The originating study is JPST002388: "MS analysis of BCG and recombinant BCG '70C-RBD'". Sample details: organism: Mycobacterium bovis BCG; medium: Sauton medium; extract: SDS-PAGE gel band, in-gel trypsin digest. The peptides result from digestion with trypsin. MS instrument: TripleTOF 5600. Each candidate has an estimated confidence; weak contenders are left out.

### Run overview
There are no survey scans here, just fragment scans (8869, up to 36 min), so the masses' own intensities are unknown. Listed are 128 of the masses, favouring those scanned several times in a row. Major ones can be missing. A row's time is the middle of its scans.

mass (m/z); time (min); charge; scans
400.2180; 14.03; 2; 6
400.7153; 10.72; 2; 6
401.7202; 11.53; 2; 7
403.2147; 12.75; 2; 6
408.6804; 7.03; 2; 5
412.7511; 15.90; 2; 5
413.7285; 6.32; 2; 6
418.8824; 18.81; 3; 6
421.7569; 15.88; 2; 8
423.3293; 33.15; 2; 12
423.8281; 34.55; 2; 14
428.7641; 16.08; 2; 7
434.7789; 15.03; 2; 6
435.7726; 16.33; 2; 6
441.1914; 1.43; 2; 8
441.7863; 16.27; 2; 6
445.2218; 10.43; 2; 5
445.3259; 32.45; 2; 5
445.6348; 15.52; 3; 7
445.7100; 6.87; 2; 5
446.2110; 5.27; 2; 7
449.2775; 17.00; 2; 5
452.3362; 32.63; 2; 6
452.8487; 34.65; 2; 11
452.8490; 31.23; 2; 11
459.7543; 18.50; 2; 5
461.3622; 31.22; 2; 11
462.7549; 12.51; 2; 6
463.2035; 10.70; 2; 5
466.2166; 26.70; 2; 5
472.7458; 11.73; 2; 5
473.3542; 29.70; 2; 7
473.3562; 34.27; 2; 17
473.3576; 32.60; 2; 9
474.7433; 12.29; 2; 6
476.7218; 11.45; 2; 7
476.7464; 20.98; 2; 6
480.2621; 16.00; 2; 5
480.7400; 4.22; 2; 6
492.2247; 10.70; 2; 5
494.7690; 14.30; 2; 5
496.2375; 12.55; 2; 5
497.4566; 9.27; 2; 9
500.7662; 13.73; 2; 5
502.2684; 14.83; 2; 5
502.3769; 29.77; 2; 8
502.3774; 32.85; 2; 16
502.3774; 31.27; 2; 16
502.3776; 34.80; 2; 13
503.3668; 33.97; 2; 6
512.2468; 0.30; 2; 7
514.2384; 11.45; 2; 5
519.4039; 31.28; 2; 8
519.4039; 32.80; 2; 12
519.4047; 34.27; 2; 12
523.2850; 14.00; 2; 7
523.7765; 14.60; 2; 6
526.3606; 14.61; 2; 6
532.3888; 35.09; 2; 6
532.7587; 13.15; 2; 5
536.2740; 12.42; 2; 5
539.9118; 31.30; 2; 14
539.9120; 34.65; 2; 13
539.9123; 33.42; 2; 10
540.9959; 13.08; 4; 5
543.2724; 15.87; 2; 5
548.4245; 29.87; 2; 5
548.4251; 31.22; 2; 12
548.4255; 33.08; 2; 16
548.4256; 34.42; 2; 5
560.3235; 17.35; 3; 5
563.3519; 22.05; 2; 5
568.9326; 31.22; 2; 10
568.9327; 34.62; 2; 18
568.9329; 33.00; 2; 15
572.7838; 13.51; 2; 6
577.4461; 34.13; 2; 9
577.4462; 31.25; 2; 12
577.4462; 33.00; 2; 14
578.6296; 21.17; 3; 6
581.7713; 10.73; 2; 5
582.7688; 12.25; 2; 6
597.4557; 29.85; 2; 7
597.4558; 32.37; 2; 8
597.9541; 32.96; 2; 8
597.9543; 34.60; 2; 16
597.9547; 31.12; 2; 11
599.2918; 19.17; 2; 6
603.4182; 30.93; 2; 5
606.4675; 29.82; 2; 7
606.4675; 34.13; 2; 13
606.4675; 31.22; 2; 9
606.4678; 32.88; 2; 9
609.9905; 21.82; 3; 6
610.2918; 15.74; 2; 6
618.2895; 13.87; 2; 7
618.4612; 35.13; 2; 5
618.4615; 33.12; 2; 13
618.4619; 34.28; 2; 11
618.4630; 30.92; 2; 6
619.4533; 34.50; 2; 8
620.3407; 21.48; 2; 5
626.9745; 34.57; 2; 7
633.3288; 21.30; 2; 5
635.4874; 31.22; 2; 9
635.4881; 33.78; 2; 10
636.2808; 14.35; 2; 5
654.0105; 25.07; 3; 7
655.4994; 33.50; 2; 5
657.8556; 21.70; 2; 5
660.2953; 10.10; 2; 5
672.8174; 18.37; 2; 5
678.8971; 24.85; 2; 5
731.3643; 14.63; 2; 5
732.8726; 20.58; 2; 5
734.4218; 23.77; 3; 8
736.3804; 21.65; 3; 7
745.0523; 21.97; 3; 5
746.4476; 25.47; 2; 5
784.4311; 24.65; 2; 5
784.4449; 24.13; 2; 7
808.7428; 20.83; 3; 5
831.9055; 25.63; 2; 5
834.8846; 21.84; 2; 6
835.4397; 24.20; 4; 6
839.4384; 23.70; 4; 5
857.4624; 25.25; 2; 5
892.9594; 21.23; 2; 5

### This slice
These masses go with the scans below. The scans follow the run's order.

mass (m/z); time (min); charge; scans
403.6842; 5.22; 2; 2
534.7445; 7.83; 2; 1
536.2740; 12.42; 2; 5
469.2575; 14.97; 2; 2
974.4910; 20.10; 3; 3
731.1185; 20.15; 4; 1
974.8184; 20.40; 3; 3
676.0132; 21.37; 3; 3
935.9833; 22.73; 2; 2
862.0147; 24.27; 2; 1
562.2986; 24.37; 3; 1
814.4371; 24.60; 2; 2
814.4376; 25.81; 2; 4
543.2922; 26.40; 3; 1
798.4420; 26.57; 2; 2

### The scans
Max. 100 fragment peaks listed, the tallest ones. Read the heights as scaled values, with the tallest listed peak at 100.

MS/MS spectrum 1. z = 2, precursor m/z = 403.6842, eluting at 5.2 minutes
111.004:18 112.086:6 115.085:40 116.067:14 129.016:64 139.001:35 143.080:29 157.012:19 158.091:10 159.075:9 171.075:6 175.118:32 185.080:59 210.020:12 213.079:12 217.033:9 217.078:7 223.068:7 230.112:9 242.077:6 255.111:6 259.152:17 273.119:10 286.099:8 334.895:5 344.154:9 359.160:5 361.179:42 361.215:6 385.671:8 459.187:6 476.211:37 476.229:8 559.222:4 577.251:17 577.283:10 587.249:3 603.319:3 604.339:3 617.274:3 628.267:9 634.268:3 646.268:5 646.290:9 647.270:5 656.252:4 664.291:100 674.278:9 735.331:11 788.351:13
Peak assignments:
y1 +R 175.118
y3 +AD 361.179
y4 +D 476.211
y5 +T 577.251
y6 +S 664.291
y7 +A 735.331
b2 +AA 143.080
b3 +S 230.112
y1-17 158.091
y2-17 273.119
y3-17 344.154
y4-17 459.187
y6-18 646.290
y6-17 647.270
y7-18^2+ 359.160
a2 115.085
int(AS) 159.075
imm. R-17 112.086
First choice: AASTDADR (99%)

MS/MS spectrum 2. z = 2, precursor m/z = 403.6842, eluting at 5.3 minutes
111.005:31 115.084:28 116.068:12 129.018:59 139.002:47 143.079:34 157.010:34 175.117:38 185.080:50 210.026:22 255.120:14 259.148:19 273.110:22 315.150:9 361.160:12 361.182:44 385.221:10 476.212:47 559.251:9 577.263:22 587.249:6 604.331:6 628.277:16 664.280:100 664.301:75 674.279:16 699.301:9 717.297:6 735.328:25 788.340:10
Same precursor as scan 1 and at about the same time. Recurring here: that scan's b2, y1, y3, y4, y5, y6 and y7.
Peak assignments:
y1 +R 175.117
y3 +AD 361.182
y4 +D 476.212
y5 +T 577.263
y6 +S 664.280
y7 +A 735.328
b2 +AA 143.079
y5-18 559.251
First choice: AASTDADR (99%)

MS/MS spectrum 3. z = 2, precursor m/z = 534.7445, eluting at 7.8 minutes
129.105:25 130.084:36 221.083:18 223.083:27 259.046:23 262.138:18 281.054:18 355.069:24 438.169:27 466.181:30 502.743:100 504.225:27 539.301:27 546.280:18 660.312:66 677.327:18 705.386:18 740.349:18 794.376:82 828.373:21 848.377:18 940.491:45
Peak assignments:
y2 +DK 262.138
b4 504.225
b6 +VG 660.312
y1-17 130.084
y8-64 848.377
p-64^2+ 502.743
First choice: RAM(ox)EVGM(ox)DK (90%)

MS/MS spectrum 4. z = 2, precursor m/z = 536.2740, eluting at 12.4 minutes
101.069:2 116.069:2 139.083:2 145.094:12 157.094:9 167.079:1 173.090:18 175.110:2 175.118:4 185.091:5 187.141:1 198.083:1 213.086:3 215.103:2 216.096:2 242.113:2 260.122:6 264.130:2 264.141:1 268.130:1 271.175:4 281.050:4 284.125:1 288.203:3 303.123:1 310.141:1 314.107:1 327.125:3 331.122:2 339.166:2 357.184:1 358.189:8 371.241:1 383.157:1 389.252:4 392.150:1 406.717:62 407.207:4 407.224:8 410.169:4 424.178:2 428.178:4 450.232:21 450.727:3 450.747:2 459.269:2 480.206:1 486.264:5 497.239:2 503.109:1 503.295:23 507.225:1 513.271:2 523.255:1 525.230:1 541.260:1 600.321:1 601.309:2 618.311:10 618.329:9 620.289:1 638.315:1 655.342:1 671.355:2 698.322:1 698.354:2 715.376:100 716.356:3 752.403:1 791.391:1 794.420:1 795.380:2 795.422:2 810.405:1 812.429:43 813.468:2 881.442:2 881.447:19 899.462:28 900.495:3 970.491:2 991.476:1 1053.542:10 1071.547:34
Peak assignments: none made
First choice: unassigned

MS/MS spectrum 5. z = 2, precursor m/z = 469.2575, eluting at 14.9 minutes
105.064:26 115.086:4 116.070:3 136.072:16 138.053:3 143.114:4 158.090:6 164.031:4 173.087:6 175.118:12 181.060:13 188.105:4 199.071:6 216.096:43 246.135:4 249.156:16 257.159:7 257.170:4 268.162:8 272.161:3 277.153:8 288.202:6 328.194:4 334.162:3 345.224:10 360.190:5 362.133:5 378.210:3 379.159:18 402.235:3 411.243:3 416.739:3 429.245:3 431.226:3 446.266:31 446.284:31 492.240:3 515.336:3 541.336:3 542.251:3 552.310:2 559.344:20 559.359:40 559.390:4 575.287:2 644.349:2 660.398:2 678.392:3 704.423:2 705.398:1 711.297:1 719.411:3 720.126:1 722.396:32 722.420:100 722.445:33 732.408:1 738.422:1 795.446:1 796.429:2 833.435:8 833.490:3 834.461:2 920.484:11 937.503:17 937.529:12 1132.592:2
Peak assignments:
y1 +R 175.118
y3 +AV 345.224
y4 +T 446.266
y5 +I 559.359
y6 +Y 722.420
b2 +SQ 216.096
b3 +Y 379.159
b4 +I 492.240
y1-17 158.090
y2-17 257.159
y3-17 328.194
y4-17 429.245
y5-18 541.336
y6-17 705.398
y7-17 833.435
y7-18^2+ 416.739
b2-17 199.071
b3-17 362.133
b5-18 575.287
a2 188.105
p 937.503
int(TAV) 272.161
int(YI) 277.153
First choice: SQYITAVR (99%)

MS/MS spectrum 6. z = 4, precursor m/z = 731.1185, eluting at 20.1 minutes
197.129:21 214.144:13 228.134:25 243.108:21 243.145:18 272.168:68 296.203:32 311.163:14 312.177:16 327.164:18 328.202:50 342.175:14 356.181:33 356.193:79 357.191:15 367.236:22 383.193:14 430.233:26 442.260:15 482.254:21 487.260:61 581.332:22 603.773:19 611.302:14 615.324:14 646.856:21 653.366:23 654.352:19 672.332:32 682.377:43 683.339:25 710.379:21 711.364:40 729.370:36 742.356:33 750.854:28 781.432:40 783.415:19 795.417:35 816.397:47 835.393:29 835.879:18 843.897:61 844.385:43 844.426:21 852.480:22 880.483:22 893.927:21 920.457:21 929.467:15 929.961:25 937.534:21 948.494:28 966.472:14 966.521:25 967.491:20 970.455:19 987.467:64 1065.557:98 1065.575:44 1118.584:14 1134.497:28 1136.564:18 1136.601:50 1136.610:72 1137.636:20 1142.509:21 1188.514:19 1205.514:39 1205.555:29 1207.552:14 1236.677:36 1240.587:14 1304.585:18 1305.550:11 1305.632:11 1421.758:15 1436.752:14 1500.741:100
Peak assignments:
y2 +PR 272.168
y4 +GT 430.233
y5 +G 487.260
y6 +Q 615.324
y7 +G 672.332
y8 +G 729.370
y9 +S 816.397
y11 +GN 987.467
y12 +M(ox) 1134.497
y13 +A 1205.514
y14 +V 1304.585
y16 +PV 1500.741
y16^2+ 750.854
y18^2+ +GE 843.897
b4 243.108
b5 +L 356.193
b14 1065.575
b15 +A 1136.610
b18 +VGE 1421.758
y8-18 711.364
y8-18^2+ 356.181
y13-17 1188.514
y16-17^2+ 742.356
y18-17^2+ 835.393
b13-18 948.494
b15-18 1118.584
int(PV) 197.129
int(GGL) 228.134
int(PSAA) 327.164
int(PVVA) 367.236
int(VGEP) 383.193
First choice: GAGGLPSAAIGGGVAVGEPVVAM(ox)GNSGGQGGTPR (99%)

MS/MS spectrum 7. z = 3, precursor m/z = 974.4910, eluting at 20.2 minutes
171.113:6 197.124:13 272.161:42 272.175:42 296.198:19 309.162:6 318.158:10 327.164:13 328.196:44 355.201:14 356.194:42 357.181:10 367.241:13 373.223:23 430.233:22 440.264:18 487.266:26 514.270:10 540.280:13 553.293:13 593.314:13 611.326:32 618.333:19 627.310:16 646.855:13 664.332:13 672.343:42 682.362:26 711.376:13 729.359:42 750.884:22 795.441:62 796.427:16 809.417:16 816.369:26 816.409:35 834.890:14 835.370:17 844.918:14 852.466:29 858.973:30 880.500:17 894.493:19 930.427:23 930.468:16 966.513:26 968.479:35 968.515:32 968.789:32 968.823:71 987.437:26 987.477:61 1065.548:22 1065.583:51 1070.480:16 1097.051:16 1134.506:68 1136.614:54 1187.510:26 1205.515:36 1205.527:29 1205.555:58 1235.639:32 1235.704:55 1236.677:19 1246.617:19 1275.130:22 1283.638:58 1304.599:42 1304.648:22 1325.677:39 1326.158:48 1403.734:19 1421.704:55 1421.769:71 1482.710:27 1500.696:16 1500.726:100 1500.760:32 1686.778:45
Same neutral mass as scan 6, at another charge and at about the same time. The peaks in common include that scan's y7, y8, y9, y11, y12, y13, y14 and y16.
Peak assignments:
y2 +PR 272.175
y3 +T 373.223
y4 +G 430.233
y5 +G 487.266
y7 +GQ 672.343
y8 +G 729.359
y9 +S 816.409
y10 +N 930.427
y11 +G 987.477
y12 +M(ox) 1134.506
y13 +A 1205.527
y14 +V 1304.599
y16 +PV 1500.726
y16^2+ 750.884
y18 +GE 1686.778
y29^2+ 1283.638
b5 356.194
b7 +PS 540.280
b8 +A 611.326
b9 +A 682.362
b10 +I 795.441
b11 +G 852.466
b13 +GG 966.513
b14 +V 1065.583
b15 +A 1136.614
b16 +V 1235.704
b18 +GE 1421.769
y13-18 1187.510
y16-18 1482.710
y18-18^2+ 834.890
y18-17^2+ 835.370
y29-17^2+ 1275.130
b8-18 593.314
b9-18 664.332
b18-18 1403.734
b19-18 1500.760
p-18^3+ 968.479
p-17^3+ 968.823
int(GL) 171.113
int(PVV) 296.198
int(GLPS) 355.201
int(AVGE) 357.181
int(PVVAM(ox)) 514.270
First choice: GAGGLPSAAIGGGVAVGEPVVAM(ox)GNSGGQGGTPR (99%)

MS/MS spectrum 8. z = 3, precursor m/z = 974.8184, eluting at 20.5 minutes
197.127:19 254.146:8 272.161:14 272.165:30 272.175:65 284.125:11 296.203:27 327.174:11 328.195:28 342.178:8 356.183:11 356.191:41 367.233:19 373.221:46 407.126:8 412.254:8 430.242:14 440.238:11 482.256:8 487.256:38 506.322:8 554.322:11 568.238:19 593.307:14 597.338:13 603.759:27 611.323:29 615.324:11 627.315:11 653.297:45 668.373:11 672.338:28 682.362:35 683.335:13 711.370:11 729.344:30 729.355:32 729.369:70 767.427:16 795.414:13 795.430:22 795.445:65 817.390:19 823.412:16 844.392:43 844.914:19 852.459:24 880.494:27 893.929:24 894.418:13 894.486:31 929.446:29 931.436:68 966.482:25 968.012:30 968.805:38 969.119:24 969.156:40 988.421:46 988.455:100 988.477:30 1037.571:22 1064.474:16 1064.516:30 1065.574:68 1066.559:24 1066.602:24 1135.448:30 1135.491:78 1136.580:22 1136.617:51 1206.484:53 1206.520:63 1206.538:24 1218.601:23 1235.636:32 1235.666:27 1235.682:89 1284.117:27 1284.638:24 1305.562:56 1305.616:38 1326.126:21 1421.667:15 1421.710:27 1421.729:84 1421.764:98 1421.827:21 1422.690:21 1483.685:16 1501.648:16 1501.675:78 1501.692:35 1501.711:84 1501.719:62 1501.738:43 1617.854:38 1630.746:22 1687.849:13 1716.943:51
Compared with scan 7, the neutral mass is about 0.98 Da heavier. Shared peaks include scan 7's b15, b16, y2, y3, y4, y5, y7 and y8. Moved by the same mass: scan 7's y11 to 988.455, y12 to 1135.491, y13 to 1206.520, y14 to 1305.562, y16 to 1501.711.
Peak assignments:
y2 +PR 272.175
y3 +T 373.221
y4 +G 430.242
y5 +G 487.256
y6 +Q 615.324
y7 +G 672.338
y8 +G 729.369
y10 +N(deam)S 931.436
y11 +G 988.455
y12 +M(ox) 1135.491
y12^2+ 568.238
y13 +A 1206.520
y13^2+ 603.759
y14 +V 1305.562
y14^2+ 653.297
y16 +PV 1501.711
y17 +E 1630.746
y18^2+ +G 844.392
y19^2+ +V 893.929
y20^2+ +A 929.446
y24^2+ 1064.516
y29^2+ 1284.117
b5 356.191
b8 +PSA 611.323
b9 +A 682.362
b10 +I 795.430
b11 +G 852.459
b13 +GG 966.482
b14 +V 1065.574
b15 +A 1136.617
b16 +V 1235.682
b18 +GE 1421.729
b20 +PV 1617.854
b21 +V 1716.943
y8-18^2+ 356.183
y16-18 1483.685
b8-18 593.307
a14 1037.571
p-18^3+ 968.805
p-17^3+ 969.156
int(PV) 197.127
int(GEP) 284.125
int(PVVA) 367.233
int(M(ox)GN(deam)S) 407.126
First choice: GAGGLPSAAIGGGVAVGEPVVAM(ox)GN(deam)SGGQGGTPR (55%) or something else (45%)

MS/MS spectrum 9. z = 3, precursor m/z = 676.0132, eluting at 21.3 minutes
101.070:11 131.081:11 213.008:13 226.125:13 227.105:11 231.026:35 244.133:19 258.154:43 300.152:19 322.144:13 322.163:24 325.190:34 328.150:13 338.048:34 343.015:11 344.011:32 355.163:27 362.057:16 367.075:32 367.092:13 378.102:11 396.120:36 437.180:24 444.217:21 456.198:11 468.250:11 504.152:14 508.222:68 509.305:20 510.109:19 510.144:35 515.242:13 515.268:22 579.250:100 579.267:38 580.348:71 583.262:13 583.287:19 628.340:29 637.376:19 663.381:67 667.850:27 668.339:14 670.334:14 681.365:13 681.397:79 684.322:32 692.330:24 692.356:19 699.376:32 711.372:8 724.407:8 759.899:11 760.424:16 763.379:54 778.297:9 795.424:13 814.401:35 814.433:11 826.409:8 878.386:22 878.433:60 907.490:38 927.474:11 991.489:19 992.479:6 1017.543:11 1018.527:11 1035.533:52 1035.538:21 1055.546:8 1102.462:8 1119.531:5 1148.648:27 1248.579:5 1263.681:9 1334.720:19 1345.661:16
Peak assignments:
y3 +DM(ox)R 437.180
y4 +A 508.222
y5 +A 579.250
y6 +L 692.330
y7 +A 763.379
y8 +D 878.386
y9 +I 991.489
y10 +Q 1119.531
y11 +E 1248.579
y12 +P 1345.661
b5 509.305
b6 +A 580.348
b7 +T 681.397
b9 +PE 907.490
b10 +Q 1035.538
b11 +I 1148.648
b12 +D 1263.681
b13 +A 1334.720
y2-64 258.154
y4-64 444.217
y6-64 628.340
y7-64 699.376
y10-64 1055.546
b7-18 663.381
b8-18 760.424
b10-18 1017.543
b10-17 1018.527
p-17^3+ 670.334
int(PQV) 325.190
int(TPE) 328.150
int(PEQ) 355.163
imm. Q 101.070
First choice: LPQVAATPEQIDALAADM(ox)R (98%)

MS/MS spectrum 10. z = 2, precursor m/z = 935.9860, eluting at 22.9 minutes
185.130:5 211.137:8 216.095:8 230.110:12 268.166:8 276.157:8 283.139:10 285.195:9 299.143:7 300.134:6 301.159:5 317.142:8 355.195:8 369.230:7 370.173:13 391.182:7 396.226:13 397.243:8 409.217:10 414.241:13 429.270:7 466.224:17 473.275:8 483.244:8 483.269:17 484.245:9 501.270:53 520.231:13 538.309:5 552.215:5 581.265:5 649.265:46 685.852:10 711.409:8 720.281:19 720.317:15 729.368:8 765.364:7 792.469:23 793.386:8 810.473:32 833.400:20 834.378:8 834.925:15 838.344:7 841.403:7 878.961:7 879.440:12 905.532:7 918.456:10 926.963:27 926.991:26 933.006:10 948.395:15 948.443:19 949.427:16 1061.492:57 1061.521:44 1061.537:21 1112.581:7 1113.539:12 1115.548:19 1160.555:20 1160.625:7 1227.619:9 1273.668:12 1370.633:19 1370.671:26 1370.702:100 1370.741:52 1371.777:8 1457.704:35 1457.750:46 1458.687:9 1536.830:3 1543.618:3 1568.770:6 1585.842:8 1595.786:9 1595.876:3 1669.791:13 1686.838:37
Peak assignments:
y2 +EK 276.157
y3 +D 391.182
y4 +E 520.231
y5 +E 649.265
y6 +A 720.317
y7 +L 833.400
y9 +LD 1061.492
y10 +V 1160.555
y11 +L 1273.668
y12 +P 1370.702
y12^2+ 685.852
y13 +S 1457.750
y13^2+ 729.368
y14^2+ +Q 793.386
y15 +T 1686.838
y16^2+ +A 879.440
b2 +LA 185.130
b4 +TQ 414.241
b5 +S 501.270
b7 +PL 711.409
b8 +V 810.473
b15 1595.786
y14-17 1568.770
y15-17 1669.791
y15-18^2+ 834.925
b3-18 268.166
b4-18 396.226
b5-17 484.245
b8-18 792.469
b9-18 905.532
a5 473.275
p-18^2+ 926.991
int(SPLV) 397.243
First choice: LATQSPLVLDLAEEDEK (99%)

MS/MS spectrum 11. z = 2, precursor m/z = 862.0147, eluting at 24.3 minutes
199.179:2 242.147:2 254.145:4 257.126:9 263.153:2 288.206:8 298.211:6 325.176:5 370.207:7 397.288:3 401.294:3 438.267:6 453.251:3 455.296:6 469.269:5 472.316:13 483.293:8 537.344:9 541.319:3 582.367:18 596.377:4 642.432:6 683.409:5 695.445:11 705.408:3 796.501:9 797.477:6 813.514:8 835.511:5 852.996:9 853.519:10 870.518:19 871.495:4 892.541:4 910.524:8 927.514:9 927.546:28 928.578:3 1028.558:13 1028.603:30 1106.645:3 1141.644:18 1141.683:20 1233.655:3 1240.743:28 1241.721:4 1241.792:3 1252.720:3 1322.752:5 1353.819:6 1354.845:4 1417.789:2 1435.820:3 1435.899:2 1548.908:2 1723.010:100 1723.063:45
Peak assignments:
y2 +LR 288.206
y3 +L 401.294
y4 +A 472.316
y6 +GI 642.432
y9 +GGN 870.518
y10 +G 927.546
y11 +T 1028.603
y12 +L 1141.683
y13 +V 1240.743
y14 +I 1353.819
b3 +GQA 257.126
b4 +L 370.207
b5 +I 483.293
b6 +V 582.367
b7 +L 695.445
b8 +T 796.501
b9 +G 853.519
b10 +G 910.524
b15 1322.752
b16 +L 1435.820
b17 +L 1548.908
y4-17 455.296
b9-18 835.511
b10-18 892.541
b16-18 1417.789
p-18^2+ 852.996
int(ALI) 298.211
First choice: GQALIVLTGGGNGIALLR (99%)

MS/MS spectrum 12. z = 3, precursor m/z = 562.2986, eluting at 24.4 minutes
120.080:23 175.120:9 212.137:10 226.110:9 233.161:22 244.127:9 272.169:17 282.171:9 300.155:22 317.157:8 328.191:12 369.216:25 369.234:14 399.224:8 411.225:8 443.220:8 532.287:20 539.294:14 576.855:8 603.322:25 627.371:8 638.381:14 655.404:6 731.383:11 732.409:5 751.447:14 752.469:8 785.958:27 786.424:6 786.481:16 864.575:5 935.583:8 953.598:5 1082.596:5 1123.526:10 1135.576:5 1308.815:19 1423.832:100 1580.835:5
Peak assignments:
y1 +R 175.120
y2 +P 272.169
y4 +YP 532.287
y5 +A 603.322
y6 +Q 731.383
b3 +LAD 300.155
b4 +V 399.224
First choice: LADVIDVLDQAYPPR (99%)

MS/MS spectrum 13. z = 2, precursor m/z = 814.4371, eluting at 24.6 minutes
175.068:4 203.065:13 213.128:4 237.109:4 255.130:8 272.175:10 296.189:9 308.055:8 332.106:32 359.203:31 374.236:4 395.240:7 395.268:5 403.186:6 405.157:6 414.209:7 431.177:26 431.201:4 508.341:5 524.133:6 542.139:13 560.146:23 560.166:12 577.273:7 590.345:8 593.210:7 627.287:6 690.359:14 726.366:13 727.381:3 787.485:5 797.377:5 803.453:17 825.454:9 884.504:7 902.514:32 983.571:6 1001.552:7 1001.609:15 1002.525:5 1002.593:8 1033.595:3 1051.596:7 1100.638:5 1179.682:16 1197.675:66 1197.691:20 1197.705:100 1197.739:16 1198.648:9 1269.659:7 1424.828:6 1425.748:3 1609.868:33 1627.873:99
Peak assignments:
y2 +PR 272.175
y3 +S 359.203
y4 +W(diox) 577.273
y5 +L 690.359
y6 +L 803.453
y7 +V 902.514
y9 +VV 1100.638
y10 +P 1197.705
b2 +SD 203.065
b3 +E 332.106
b4 +V 431.177
b6 +PV 627.287
b7 +V 726.366
b10 +VLL 1051.596
b11 +W(diox) 1269.659
y7-18 884.504
y8-18 983.571
y10-18 1179.682
y10-18^2+ 590.345
b10-18 1033.595
p 1627.873
First choice: SDEVPVVVLLW(diox)SPR (90%)

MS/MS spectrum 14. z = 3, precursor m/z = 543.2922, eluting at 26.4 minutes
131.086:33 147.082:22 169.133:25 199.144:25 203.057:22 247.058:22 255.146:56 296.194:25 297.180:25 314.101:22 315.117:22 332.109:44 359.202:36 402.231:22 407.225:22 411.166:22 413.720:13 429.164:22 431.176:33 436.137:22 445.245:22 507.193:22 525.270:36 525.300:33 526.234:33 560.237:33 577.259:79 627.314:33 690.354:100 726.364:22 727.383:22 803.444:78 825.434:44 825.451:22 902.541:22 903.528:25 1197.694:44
Peak assignments:
y3 +SPR 359.202
y5 +LW(diox) 690.354
y6 +L 803.444
y10 1197.694
b3 +SDE 332.109
b4 +V 431.176
b7 +PVV 726.364
b8 +V 825.434
y2-17 255.146
y4-17 560.237
b3-18 314.101
int(VV) 199.144
int(VPV) 296.194
int(LLW(diox)) 445.245
First choice: SDEVPVVVLLW(diox)SPR (40%) or something else (60%)

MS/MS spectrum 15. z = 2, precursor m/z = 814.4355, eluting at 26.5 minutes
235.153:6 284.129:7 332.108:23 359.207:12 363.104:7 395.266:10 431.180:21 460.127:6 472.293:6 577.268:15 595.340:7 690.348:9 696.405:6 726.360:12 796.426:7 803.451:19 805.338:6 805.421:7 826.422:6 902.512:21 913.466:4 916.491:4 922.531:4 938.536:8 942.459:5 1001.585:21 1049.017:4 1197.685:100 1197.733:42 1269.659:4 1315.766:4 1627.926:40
The same precursor as scan 13, but 2 min later. Shared peaks include that scan's b7, b11, y3, y4, y5, y6, y7 and y10.
Peak assignments:
y3 +SPR 359.207
y4 +W(diox) 577.268
y5 +L 690.348
y6 +L 803.451
y7 +V 902.512
y8 +V 1001.585
y10 +PV 1197.685
b3 +SDE 332.108
b4 +V 431.180
b7 +PVV 726.360
b9 +VL 938.536
b11 +LW(diox) 1269.659
p-18^2+ 805.421
int(VPVV) 395.266
First choice: SDEVPVVVLLW(diox)SPR (90%)

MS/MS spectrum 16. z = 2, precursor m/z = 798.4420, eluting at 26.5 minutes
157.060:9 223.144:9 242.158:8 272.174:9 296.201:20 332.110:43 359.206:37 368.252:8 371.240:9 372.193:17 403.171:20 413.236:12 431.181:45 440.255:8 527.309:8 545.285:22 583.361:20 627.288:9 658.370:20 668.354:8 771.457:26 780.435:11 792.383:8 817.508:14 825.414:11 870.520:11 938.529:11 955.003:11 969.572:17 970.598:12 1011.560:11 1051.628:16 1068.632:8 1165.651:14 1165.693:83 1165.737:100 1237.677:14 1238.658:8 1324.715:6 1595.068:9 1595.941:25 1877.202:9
Compared with scan 15, this peptide measures about 31.99 Da lighter. The peaks in common include that scan's b3, b4, b9 and y3. Moved by the same mass: that scan's b11 to 1237.677, y4 to 545.285, y5 to 658.370, y6 to 771.457, y7 to 870.520.
Peak assignments:
y2 +PR 272.174
y3 +S 359.206
y4 +W 545.285
y5 +L 658.370
y6 +L 771.457
y7 +V 870.520
y8 +V 969.572
y10 +PV 1165.693
y10^2+ 583.361
b3 +SDE 332.110
b4 +V 431.181
b6 +PV 627.288
b9 +VVL 938.529
b11 +LW 1237.677
b12 +S 1324.715
y9-17 1051.628
First choice: SDEVPVVVLLWSPR (99%)

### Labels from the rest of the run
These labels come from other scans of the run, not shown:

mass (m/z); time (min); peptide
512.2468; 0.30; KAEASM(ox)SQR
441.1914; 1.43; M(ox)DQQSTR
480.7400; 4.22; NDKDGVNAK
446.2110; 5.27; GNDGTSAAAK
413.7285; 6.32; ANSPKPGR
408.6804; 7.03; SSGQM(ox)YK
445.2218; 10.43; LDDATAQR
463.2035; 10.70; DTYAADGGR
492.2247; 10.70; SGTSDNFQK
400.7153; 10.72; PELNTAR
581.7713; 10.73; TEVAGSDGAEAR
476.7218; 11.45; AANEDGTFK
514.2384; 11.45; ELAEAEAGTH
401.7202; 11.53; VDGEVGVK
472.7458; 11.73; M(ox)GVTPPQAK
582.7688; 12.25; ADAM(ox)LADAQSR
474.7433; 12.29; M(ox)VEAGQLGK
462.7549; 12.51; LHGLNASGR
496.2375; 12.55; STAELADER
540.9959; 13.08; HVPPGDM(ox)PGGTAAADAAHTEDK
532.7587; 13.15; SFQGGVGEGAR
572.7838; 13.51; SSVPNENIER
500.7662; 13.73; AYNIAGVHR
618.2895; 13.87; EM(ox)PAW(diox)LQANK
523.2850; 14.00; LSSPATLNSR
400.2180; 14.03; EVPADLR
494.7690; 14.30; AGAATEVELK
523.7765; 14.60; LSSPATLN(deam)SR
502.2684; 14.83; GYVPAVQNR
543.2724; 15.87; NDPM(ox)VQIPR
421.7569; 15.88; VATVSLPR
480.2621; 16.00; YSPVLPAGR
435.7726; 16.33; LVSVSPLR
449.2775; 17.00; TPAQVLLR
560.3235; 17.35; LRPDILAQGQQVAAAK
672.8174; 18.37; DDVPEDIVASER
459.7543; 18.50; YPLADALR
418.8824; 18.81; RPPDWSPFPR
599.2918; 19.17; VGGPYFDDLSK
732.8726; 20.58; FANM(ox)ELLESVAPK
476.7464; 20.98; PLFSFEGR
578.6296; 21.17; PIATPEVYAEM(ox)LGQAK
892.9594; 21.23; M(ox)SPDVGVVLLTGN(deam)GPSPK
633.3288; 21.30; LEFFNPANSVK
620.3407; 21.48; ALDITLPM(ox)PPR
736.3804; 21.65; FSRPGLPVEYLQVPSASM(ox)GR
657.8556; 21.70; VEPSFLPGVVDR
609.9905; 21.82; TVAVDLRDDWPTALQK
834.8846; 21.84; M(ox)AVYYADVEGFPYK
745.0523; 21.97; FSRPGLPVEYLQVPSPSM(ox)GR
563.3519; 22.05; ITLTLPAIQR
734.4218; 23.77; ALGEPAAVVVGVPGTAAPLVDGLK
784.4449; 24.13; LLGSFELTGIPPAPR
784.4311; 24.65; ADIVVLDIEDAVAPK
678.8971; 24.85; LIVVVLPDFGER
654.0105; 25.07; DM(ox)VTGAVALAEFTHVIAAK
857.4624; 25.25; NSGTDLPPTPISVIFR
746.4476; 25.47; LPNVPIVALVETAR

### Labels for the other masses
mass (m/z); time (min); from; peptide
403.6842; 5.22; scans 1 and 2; AASTDADR
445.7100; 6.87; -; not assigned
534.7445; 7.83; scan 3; RAM(ox)EVGM(ox)DK
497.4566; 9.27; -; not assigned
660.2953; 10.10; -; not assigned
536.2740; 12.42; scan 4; not assigned
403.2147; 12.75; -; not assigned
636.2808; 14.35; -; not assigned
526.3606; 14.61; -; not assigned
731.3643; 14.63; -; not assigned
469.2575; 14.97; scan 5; SQYITAVR
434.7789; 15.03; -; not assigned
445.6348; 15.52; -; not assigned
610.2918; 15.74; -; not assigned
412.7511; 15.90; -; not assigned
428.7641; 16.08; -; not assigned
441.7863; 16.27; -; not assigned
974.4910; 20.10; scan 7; GAGGLPSAAIGGGVAVGEPVVAM(ox)GNSGGQGGTPR
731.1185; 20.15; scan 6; GAGGLPSAAIGGGVAVGEPVVAM(ox)GNSGGQGGTPR
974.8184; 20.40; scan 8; GAGGLPSAAIGGGVAVGEPVVAM(ox)GN(deam)SGGQGGTPR (uncertain)
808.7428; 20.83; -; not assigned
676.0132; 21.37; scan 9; LPQVAATPEQIDALAADM(ox)R
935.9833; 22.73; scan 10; LATQSPLVLDLAEEDEK
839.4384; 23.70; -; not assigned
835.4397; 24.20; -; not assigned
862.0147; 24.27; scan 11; GQALIVLTGGGNGIALLR
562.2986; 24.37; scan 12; LADVIDVLDQAYPPR
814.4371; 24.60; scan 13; SDEVPVVVLLW(diox)SPR
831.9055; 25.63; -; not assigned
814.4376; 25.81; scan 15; SDEVPVVVLLW(diox)SPR
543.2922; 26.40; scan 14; SDEVPVVVLLW(diox)SPR (only a guess)
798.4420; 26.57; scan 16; SDEVPVVVLLWSPR
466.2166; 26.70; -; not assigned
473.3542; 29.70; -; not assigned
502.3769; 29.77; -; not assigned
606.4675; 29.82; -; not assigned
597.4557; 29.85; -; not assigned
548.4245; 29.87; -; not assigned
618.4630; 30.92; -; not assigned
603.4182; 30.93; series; likely an ethoxylated polymer, in a series 44.026 Da apart in neutral mass
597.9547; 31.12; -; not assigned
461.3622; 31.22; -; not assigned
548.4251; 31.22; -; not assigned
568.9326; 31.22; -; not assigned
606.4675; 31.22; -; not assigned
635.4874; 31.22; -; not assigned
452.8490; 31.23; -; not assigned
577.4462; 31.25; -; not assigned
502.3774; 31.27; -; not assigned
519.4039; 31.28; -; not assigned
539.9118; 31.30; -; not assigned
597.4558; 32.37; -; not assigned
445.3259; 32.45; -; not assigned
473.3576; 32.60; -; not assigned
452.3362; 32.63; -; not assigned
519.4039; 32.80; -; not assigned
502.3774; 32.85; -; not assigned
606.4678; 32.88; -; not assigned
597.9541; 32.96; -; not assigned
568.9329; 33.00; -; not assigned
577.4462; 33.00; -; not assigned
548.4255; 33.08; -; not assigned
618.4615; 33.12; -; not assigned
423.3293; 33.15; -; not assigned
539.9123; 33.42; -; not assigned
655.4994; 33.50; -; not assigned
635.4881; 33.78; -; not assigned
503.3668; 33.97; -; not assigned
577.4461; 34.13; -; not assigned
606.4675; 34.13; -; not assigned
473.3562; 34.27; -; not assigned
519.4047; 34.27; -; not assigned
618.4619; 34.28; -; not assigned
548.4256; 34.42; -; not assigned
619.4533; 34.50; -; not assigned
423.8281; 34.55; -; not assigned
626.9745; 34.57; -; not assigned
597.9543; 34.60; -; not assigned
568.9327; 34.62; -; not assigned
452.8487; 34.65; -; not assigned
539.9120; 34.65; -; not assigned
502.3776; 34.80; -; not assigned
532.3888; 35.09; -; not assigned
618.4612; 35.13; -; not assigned